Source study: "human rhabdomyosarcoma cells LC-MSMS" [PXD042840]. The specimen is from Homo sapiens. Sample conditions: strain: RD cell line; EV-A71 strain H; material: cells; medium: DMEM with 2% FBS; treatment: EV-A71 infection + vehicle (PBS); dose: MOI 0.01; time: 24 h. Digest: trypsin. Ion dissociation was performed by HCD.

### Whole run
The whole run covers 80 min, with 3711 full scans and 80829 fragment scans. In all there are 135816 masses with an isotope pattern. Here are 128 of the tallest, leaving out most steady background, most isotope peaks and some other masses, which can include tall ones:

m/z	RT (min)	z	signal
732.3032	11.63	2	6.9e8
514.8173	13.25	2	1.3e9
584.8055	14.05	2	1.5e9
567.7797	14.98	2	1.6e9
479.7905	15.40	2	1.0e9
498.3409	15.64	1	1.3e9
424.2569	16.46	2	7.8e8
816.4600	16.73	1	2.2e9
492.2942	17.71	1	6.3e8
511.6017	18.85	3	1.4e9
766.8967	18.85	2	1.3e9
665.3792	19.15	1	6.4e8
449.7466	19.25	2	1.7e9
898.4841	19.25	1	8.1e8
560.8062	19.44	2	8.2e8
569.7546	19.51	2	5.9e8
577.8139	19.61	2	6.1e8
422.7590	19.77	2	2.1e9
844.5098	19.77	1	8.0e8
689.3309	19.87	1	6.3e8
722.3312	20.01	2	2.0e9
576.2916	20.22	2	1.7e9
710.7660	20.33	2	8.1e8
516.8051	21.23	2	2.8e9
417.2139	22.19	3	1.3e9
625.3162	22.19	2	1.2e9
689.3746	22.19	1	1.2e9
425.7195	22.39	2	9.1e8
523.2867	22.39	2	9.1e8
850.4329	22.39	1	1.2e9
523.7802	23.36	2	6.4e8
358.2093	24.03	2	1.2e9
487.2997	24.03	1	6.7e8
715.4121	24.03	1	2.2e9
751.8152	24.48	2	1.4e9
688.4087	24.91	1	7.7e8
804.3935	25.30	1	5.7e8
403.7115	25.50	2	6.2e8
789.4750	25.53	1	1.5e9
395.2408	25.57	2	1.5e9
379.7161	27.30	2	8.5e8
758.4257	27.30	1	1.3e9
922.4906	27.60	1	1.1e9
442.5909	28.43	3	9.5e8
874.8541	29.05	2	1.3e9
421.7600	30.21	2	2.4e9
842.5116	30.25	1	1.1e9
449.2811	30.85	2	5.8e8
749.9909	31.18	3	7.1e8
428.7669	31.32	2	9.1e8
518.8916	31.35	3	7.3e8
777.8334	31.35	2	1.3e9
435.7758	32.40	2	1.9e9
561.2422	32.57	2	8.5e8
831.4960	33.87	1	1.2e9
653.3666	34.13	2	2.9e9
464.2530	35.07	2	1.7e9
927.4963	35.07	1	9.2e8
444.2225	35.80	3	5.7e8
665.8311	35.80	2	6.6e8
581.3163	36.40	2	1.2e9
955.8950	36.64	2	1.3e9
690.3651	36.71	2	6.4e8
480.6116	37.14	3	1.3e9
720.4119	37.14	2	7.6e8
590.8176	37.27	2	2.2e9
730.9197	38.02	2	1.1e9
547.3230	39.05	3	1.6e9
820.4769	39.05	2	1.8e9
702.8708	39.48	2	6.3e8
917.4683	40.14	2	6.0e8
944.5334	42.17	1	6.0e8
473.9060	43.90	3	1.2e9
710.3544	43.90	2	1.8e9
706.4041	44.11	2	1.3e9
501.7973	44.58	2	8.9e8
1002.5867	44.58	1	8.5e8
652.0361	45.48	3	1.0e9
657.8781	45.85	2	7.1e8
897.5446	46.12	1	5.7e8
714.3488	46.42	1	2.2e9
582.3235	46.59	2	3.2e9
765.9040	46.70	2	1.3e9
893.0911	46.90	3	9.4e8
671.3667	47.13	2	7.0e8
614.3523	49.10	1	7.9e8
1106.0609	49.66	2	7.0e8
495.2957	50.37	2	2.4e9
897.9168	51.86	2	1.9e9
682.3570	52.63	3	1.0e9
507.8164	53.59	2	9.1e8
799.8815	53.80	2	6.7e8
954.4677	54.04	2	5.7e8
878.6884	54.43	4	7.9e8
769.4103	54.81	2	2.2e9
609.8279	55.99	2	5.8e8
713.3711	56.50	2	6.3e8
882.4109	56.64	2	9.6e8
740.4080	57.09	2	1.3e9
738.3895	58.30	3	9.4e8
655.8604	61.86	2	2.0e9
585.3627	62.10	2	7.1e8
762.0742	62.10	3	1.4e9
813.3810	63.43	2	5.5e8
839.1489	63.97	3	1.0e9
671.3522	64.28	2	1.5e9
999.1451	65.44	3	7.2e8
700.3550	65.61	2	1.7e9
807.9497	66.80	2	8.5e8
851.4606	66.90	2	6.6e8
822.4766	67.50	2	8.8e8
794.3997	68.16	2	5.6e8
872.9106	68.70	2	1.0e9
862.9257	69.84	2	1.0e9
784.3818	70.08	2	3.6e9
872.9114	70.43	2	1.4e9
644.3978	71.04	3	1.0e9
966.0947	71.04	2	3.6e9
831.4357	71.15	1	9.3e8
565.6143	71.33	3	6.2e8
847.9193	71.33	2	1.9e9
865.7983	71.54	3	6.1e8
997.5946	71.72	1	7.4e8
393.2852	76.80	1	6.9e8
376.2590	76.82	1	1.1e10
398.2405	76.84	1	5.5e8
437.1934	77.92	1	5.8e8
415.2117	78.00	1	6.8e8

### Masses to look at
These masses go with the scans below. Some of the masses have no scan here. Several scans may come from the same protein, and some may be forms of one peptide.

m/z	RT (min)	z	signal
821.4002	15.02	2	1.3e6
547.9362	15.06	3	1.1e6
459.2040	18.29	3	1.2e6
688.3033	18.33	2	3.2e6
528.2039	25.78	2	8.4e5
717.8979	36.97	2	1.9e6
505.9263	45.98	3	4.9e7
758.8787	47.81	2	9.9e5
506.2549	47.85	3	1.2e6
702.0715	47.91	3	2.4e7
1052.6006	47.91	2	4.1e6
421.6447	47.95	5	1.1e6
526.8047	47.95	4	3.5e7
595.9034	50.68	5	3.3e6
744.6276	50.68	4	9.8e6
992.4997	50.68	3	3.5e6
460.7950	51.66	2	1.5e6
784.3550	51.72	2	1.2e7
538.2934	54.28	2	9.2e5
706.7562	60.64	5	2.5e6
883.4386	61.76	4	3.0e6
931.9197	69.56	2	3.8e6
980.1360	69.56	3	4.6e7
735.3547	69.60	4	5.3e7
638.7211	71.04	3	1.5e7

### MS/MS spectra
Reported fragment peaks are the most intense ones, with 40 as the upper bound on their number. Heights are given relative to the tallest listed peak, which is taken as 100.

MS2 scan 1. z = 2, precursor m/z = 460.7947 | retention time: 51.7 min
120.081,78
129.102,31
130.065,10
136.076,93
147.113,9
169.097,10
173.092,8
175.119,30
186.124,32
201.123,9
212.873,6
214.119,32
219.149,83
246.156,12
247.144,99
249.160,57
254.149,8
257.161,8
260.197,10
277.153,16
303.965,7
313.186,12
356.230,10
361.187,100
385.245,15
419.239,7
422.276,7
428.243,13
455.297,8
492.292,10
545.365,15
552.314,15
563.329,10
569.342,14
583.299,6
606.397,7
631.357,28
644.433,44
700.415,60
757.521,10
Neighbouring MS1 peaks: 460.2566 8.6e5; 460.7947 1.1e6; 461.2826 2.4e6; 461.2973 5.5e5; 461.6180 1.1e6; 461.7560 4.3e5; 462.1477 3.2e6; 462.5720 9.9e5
Top hit: YLVTALIK [high]
Fragment matches: 129.10 = y1-H2O, 136.08 = imm Y, 147.11 = y1, 249.16 = a2, 260.20 = y2, 277.15 = b2, 385.25 = LVTA internal, 545.37 = y5, 644.43 = y6, 757.52 = y7

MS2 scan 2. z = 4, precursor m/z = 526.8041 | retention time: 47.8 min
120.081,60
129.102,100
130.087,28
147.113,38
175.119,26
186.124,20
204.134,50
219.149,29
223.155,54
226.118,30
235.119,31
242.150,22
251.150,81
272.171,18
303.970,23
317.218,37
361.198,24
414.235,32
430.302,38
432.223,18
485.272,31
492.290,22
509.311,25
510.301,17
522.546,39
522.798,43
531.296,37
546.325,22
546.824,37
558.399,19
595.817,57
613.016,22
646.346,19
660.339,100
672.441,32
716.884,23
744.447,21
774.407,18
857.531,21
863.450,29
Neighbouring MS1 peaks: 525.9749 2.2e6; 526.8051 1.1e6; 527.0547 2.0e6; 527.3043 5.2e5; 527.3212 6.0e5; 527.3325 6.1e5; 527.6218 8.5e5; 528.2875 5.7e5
Top hit: HLQLAIRNDEELNKLLGK [high]
Fragment matches: 129.10 = y1-H2O, 130.09 = y1-NH3, 147.11 = y1, 186.12 = y2-H2O, 204.13 = y2, 223.16 = a2, 242.15 = LQ internal, 251.15 = b2, 317.22 = y3, 361.20 = b3-H2O, 430.30 = y4, 485.27 = ELNK internal, 492.29 = b4, 522.55 = prec-NH3⁴⁺, 522.80 = prec-NH3⁴⁺ isotope, 531.30 = b9²⁺, 558.40 = y5, 595.82 = b10²⁺, 660.34 = b11²⁺, 672.44 = y6, 716.88 = b12²⁺

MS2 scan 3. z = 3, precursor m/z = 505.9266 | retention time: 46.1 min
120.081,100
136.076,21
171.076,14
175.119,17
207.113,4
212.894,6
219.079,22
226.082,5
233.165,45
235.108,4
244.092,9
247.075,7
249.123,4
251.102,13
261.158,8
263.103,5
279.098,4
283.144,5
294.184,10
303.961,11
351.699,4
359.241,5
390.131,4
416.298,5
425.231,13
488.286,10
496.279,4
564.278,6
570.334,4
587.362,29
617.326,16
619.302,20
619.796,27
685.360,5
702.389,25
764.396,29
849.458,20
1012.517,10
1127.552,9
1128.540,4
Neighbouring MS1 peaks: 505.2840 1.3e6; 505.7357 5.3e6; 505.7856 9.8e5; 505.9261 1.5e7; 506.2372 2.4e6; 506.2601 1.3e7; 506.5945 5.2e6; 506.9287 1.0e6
Top hit: FLQDYFDGNLKR [high]
Fragment matches: 120.08 = imm F, 136.08 = imm Y, 175.12 = y1, 233.17 = a2, 235.11 = FD-CO internal, 244.09 = QD internal, 251.10 = DY-CO internal, 261.16 = b2, 263.10 = FD internal, 279.10 = DY internal, 294.18 = y5²⁺, 351.70 = y6²⁺, 416.30 = y3, 425.23 = y7²⁺, 564.28 = y9²⁺, 570.33 = y5-NH3, 587.36 = y5, 619.30 = y10-H2O²⁺, 619.80 = y10-NH3²⁺, 685.36 = y6-NH3, 702.39 = y6, 849.46 = y7, 1012.52 = y8, 1127.55 = y9

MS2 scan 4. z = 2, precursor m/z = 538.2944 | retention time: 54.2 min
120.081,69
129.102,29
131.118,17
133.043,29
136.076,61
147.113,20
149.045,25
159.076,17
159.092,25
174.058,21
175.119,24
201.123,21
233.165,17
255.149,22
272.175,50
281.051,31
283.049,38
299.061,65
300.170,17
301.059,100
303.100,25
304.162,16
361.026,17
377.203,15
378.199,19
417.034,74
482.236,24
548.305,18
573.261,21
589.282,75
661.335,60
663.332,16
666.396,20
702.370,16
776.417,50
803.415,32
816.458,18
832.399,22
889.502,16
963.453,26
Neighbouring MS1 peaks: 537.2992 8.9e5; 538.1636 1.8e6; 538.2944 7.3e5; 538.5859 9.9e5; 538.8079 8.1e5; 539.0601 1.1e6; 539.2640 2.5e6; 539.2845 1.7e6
Top hit: WLLDGISSGK [high]
Fragment matches: 129.10 = y1-H2O, 147.11 = y1, 159.09 = imm W, 272.18 = a2, 300.17 = b2, 378.20 = y4, 548.31 = y6, 663.33 = y7, 776.42 = y8, 889.50 = y9

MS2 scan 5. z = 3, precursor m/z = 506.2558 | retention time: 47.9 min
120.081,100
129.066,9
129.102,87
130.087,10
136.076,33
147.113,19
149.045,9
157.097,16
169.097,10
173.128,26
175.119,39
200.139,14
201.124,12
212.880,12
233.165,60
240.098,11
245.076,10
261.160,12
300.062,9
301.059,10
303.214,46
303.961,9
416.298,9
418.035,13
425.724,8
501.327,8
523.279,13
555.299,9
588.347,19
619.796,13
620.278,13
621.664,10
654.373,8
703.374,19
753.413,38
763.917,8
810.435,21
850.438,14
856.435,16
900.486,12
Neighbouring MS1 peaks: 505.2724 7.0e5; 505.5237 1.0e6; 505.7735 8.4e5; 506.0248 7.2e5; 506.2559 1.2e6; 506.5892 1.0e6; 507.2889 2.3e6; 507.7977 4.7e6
Relative to scan 3, this peptide measures about 0.99 Da heavier. The peaks in common include that scan's b2, y1 and y3. Shifted by that mass, divided by the ion's charge: scan 3's y5 to 588.35, y6 to 703.37, y7 to 850.44, y7²⁺ to 425.72.
Top hit: FLQDYFDGN[Deamidated]LKR [fairly high]
Fragment matches: 120.08 = imm F, 136.08 = imm Y, 175.12 = y1, 200.14 = y3-NH3²⁺, 233.17 = a2, 261.16 = b2, 303.21 = y2, 416.30 = y3, 425.72 = y7²⁺, 588.35 = y5, 619.80 = y10-H2O²⁺, 703.37 = y6, 850.44 = y7

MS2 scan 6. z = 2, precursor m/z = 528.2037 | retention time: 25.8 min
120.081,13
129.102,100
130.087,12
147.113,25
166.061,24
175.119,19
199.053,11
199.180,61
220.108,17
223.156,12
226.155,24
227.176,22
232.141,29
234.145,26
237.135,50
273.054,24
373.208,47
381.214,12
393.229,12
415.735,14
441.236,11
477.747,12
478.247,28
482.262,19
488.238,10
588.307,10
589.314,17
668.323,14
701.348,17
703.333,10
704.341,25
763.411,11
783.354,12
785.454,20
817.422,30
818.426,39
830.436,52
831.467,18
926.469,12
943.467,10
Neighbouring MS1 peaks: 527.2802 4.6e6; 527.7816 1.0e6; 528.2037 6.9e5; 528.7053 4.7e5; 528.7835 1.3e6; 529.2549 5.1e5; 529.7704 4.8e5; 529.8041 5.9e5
Top hit: C[Pyro-carbamidomethyl]EDGETFSK [medium]
Fragment matches: 120.08 = imm F, 129.10 = y1-H2O, 130.09 = y1-NH3, 147.11 = y1, 234.15 = y2, 273.05 = b2, 381.21 = y3, 482.26 = y4, 668.32 = y6, 783.35 = y7

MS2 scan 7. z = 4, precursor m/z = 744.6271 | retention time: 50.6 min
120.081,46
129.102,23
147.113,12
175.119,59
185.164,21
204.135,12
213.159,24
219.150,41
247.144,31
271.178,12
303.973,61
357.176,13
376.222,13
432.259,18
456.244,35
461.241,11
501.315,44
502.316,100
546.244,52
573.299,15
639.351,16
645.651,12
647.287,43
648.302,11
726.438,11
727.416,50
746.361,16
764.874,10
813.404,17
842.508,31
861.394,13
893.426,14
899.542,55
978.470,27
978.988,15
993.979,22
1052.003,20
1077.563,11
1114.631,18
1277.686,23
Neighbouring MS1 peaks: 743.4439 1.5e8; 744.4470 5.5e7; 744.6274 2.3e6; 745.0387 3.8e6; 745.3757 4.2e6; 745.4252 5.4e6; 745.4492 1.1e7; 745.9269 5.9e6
Top hit: KFIQENIFGIC[Carbamidomethyl]PHMTEDNKDLIQGK [fairly high]
Fragment matches: 120.08 = imm F, 129.10 = y1-H2O, 147.11 = y1, 204.14 = y2, 764.87 = y13²⁺, 813.40 = y14²⁺, 893.43 = y15²⁺, 978.47 = y17²⁺, 1052.00 = y18²⁺, 1077.56 = b9

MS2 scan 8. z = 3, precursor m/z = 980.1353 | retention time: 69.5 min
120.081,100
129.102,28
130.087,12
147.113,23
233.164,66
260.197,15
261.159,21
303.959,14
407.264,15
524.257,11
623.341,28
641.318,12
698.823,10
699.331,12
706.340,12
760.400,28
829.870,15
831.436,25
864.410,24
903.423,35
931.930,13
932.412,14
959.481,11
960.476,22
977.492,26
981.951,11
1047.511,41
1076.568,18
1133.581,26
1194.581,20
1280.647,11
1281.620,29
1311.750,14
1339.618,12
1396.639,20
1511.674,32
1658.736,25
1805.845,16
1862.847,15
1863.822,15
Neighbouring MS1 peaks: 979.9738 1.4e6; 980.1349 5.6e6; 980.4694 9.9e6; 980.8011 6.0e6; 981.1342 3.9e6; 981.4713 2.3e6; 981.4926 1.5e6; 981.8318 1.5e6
Top hit: FISDKDASIVGFFDDSFSEAHSEFLK [high]
Fragment matches: 120.08 = imm F, 129.10 = y1-H2O, 130.09 = y1-NH3, 147.11 = y1, 233.16 = a2, 260.20 = y2, 261.16 = b2, 407.26 = y3, 524.26 = y9²⁺, 623.34 = y5, 641.32 = y11²⁺, 698.82 = y12²⁺, 699.33 = y12²⁺ isotope, 706.34 = b6, 760.40 = y6, 829.87 = y14²⁺, 831.44 = y7, 864.41 = b8, 959.48 = b9-H2O, 960.48 = y8, 977.49 = b9, 1047.51 = y9, 1076.57 = b10, 1133.58 = b11, 1194.58 = y10, 1280.65 = b12, 1281.62 = y11, 1339.62 = y24²⁺, 1396.64 = y12, 1511.67 = y13, 1658.74 = y14

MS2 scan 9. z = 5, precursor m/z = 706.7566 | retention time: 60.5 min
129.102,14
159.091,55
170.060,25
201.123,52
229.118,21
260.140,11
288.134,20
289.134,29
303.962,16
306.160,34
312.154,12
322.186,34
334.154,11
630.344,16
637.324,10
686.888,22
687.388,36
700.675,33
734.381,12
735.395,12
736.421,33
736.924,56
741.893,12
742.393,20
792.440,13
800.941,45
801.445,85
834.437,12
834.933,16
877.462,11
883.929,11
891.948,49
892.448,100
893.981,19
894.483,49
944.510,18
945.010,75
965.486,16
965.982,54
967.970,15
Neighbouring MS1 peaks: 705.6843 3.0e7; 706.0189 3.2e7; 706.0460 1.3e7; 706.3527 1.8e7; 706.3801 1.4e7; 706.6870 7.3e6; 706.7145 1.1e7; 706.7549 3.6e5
Top hit: FAHTNVESLVNEYDDNGEGIILFRPSHLTNK [low]
Fragment matches: 129.10 = y1-H2O, 229.12 = b4²⁺

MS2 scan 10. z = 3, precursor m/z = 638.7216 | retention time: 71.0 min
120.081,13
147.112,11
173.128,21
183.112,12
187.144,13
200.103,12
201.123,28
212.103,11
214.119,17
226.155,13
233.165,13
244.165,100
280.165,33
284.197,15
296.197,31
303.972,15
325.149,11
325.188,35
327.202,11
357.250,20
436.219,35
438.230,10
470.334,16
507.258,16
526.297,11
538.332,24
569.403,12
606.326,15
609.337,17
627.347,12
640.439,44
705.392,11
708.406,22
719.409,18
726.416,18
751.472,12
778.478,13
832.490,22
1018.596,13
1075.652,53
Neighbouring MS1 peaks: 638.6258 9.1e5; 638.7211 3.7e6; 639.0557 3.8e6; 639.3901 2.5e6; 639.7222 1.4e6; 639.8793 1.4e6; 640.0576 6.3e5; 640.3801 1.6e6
Top hit: VTIAQGGVLPNIQ[Ammonia-loss]AVLLPK [low] / VTIAQGGVLPN[Ammonia-loss]IQAVLLPK [very low]
The site of the modification is ambiguous.
Fragment matches for the leading candidate: 147.11 = y1, 173.13 = a2, 183.11 = b2-H2O, 200.10 = AQ internal, 201.12 = b2, 212.10 = PN internal, 214.12 = GGV internal, 226.16 = y2-H2O, 244.17 = y2, 284.20 = AVL internal, 296.20 = b3-H2O, 325.19 = LPN internal, 327.20 = GGVL internal, 357.25 = y3, 436.22 = PNIQ[Ammonia-loss] internal, 470.33 = y4, 507.26 = PNIQ[Ammonia-loss]A internal, 538.33 = y10²⁺, 569.40 = y5, 606.33 = PNIQ[Ammonia-loss]AV internal, 609.34 = b7-H2O, 627.35 = b7, 640.44 = y6, 708.41 = b8-H2O, 726.42 = b8, 751.47 = y7, 1075.65 = y10

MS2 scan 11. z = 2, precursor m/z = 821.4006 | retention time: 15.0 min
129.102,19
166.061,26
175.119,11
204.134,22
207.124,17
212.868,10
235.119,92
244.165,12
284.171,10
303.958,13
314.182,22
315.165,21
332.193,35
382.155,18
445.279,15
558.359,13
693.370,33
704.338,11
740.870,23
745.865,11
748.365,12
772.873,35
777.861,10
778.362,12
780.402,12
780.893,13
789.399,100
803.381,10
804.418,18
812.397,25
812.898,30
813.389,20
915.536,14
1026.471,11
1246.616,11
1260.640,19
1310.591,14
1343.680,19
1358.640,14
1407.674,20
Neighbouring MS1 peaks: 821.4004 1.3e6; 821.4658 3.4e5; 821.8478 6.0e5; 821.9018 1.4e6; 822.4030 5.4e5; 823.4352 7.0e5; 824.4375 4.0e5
Top hit: PHM[Oxidation]TEDNKDLIQGK [high]
Fragment matches: 129.10 = y1-H2O, 204.13 = y2, 207.12 = a2, 235.12 = b2, 314.18 = y3-H2O, 315.17 = y3-NH3, 332.19 = y3, 382.16 = b3, 445.28 = y4, 558.36 = y5, 704.34 = y12²⁺, 740.87 = y13-CH4SO²⁺, 772.87 = y13²⁺, 789.40 = prec-CH4SO²⁺, 812.40 = prec-H2O²⁺, 812.90 = prec-NH3²⁺, 915.54 = y8, 1260.64 = y11, 1310.59 = b11, 1343.68 = y12-CH4SO, 1407.67 = y12

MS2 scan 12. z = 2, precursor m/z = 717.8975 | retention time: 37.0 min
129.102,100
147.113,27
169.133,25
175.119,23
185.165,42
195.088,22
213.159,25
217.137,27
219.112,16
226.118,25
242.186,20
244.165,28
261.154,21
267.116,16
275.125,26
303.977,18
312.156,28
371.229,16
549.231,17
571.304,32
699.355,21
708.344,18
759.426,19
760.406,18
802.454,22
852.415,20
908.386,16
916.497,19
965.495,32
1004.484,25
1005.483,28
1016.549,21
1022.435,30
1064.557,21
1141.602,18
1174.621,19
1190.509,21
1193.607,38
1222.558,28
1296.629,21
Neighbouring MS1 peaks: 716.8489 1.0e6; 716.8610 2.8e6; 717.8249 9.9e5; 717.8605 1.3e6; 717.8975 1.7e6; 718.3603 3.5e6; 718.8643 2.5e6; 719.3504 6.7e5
Top hit: LKEVLEYN[Deamidated]AIGGK [fairly high]
Fragment matches: 129.10 = y1-H2O, 147.11 = y1, 242.19 = b2, 261.15 = y3, 371.23 = b3, 852.42 = y8, 965.50 = y9, 1064.56 = y10, 1174.62 = b10, 1193.61 = y11

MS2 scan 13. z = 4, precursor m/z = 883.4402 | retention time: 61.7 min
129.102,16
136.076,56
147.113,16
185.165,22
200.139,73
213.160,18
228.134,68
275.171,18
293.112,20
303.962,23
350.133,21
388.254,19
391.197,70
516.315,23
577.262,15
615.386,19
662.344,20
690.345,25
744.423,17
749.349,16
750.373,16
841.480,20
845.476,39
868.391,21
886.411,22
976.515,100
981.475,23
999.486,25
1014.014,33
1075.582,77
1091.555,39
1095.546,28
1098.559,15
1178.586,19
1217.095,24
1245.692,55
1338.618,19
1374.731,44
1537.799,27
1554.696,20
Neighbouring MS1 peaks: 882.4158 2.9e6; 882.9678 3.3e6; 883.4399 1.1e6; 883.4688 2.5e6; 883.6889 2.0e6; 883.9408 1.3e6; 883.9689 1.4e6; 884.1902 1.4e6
Top hit: FAHTNVESLVNEYDDN[Deamidated]GEGIILFRPSHLTNK [low]
Fragment matches: 129.10 = y1-H2O, 136.08 = imm Y, 147.11 = y1, 841.48 = y15²⁺, 868.39 = b8-H2O, 886.41 = b8, 981.48 = b9-H2O, 999.49 = b9, 1014.01 = y18²⁺, 1095.55 = y19²⁺, 1098.56 = b10, 1217.10 = y21²⁺

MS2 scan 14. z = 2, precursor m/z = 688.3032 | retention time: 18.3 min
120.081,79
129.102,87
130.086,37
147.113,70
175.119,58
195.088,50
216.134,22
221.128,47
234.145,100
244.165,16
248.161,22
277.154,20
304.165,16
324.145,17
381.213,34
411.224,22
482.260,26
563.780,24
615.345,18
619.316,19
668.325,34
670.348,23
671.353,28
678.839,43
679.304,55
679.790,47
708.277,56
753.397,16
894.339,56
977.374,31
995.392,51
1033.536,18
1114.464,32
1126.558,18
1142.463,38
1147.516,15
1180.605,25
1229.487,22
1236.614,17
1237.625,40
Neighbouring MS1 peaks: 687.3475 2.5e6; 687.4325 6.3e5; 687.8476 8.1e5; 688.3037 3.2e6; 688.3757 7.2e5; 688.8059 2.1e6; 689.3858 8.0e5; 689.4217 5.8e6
Top hit: FRC[Carbamidomethyl]EDGETFSK [high]
Fragment matches: 120.08 = imm F, 129.10 = y1-H2O, 130.09 = y1-NH3, 147.11 = y1, 216.13 = y2-H2O, 234.15 = y2, 381.21 = y3, 482.26 = y4, 668.33 = y6, 679.79 = prec-NH3²⁺, 708.28 = b5, 894.34 = b7, 977.37 = b8-H2O, 995.39 = b8, 1114.46 = a9, 1142.46 = b9, 1229.49 = b10

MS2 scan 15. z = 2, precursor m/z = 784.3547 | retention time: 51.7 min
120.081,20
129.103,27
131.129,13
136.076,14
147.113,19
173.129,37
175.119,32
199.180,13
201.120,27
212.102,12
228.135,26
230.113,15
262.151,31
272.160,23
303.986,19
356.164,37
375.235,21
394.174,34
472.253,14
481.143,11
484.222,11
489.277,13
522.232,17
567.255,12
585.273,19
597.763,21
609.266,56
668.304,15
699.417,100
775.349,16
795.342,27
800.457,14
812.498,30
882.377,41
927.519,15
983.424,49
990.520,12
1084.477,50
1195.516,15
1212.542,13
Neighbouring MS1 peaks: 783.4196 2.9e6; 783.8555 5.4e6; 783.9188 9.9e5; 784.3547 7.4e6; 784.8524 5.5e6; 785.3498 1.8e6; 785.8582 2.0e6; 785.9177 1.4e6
Top hit: C[Pyro-carbamidomethyl]IVQTTSWSQC[Carbamidomethyl]SK [medium]
Fragment matches: 129.10 = y1-H2O, 147.11 = y1, 212.10 = QT-H2O internal, 228.14 = VQ internal, 230.11 = QT internal, 356.16 = b3, 394.17 = y3, 484.22 = b4, 522.23 = y4, 567.26 = b5-H2O, 585.27 = b5, 597.76 = y10-H2O²⁺, 609.27 = y5, 668.30 = b6-H2O, 775.35 = prec-H2O²⁺, 795.34 = y6, 882.38 = y7, 983.42 = y8, 1084.48 = y9, 1195.52 = y10-NH3, 1212.54 = y10

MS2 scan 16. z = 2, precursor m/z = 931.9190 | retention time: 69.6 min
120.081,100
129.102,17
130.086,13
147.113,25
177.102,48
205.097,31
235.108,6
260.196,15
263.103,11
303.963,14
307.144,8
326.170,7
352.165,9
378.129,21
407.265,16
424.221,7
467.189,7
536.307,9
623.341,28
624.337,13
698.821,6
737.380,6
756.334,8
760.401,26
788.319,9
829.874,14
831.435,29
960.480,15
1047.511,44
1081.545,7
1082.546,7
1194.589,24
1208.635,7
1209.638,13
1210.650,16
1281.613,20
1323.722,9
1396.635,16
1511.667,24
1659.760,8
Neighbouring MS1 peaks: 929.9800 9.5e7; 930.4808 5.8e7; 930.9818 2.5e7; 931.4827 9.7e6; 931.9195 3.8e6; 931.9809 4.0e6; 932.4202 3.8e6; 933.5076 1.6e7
Relative to scan 8, this peptide measures about 1075.56 Da lighter. The two peak together, so the shorter may have broken off the longer in the ion source. Shared peaks include scan 8's y8, y9, y10, y11, y12, y12²⁺, y13 and y14²⁺.
Top hit: GFFDDSFSEAHSEFLK [high]
Fragment matches: 120.08 = imm F, 129.10 = y1-H2O, 130.09 = y1-NH3, 147.11 = y1, 177.10 = a2, 205.10 = b2, 235.11 = SF internal, 260.20 = y2, 263.10 = FD internal, 352.17 = b3, 378.13 = FDD internal, 407.27 = y3, 467.19 = b4, 536.31 = y4, 623.34 = y5, 698.82 = y12²⁺, 756.33 = y13²⁺, 760.40 = y6, 829.87 = y14²⁺, 831.44 = y7, 960.48 = y8, 1047.51 = y9, 1194.59 = y10, 1281.61 = y11, 1396.64 = y12, 1511.67 = y13

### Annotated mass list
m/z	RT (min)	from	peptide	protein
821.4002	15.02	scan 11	PHM[Oxidation]TEDNKDLIQGK	PDIA3
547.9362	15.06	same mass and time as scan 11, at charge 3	PHM[Oxidation]TEDNKDLIQGK	PDIA3
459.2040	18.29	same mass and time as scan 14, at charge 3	FRC[Carbamidomethyl]EDGETFSK	CCN1
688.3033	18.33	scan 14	FRC[Carbamidomethyl]EDGETFSK	CCN1
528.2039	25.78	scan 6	C[Pyro-carbamidomethyl]EDGETFSK (uncertain)	CCN1, if the peptide is right
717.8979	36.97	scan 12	LKEVLEYN[Deamidated]AIGGK	FDPS
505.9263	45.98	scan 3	FLQDYFDGNLKR	PDIA3
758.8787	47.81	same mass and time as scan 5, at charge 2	FLQDYFDGN[Deamidated]LKR	PDIA3
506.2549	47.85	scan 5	FLQDYFDGN[Deamidated]LKR	PDIA3
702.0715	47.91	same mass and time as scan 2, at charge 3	HLQLAIRNDEELNKLLGK	H2AC7 (or a close relative)
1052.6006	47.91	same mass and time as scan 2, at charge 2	HLQLAIRNDEELNKLLGK	H2AC7 (or a close relative)
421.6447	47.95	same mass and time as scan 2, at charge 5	HLQLAIRNDEELNKLLGK	H2AC7 (or a close relative)
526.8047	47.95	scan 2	HLQLAIRNDEELNKLLGK	H2AC7 (or a close relative)
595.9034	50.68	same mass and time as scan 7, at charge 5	KFIQENIFGIC[Carbamidomethyl]PHMTEDNKDLIQGK	PDIA3
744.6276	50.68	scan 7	KFIQENIFGIC[Carbamidomethyl]PHMTEDNKDLIQGK	PDIA3
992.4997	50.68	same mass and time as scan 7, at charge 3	KFIQENIFGIC[Carbamidomethyl]PHMTEDNKDLIQGK	PDIA3
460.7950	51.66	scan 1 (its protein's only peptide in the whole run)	YLVTALIK	CHTF8 (rests on one peptide)
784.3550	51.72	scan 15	C[Pyro-carbamidomethyl]IVQTTSWSQC[Carbamidomethyl]SK (uncertain)	CCN1, if the peptide is right
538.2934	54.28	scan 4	WLLDGISSGK	PALMD
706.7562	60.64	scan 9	FAHTNVESLVNEYDDNGEGIILFRPSHLTNK (uncertain)	PDIA3, if the peptide is right
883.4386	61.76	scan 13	FAHTNVESLVNEYDDN[Deamidated]GEGIILFRPSHLTNK (uncertain)	PDIA3, if the peptide is right
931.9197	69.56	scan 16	GFFDDSFSEAHSEFLK	PDIA3
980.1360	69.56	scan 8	FISDKDASIVGFFDDSFSEAHSEFLK	PDIA3
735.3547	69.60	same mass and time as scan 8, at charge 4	FISDKDASIVGFFDDSFSEAHSEFLK	PDIA3
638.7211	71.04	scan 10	VTIAQGGVLPNIQ[Ammonia-loss]AVLLPK (only a guess)	H2AC7 (or a close relative), if the peptide is right

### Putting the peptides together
- Scans 3, 5, 7, 8, 11 and 16: 5 peptides of Protein disulfide-isomerase A3 (PDIA3, P30101). These scans cover residues 148-173, 234-258 and 352-363 of its 505 residues. Scans 9 and 13 may belong here too.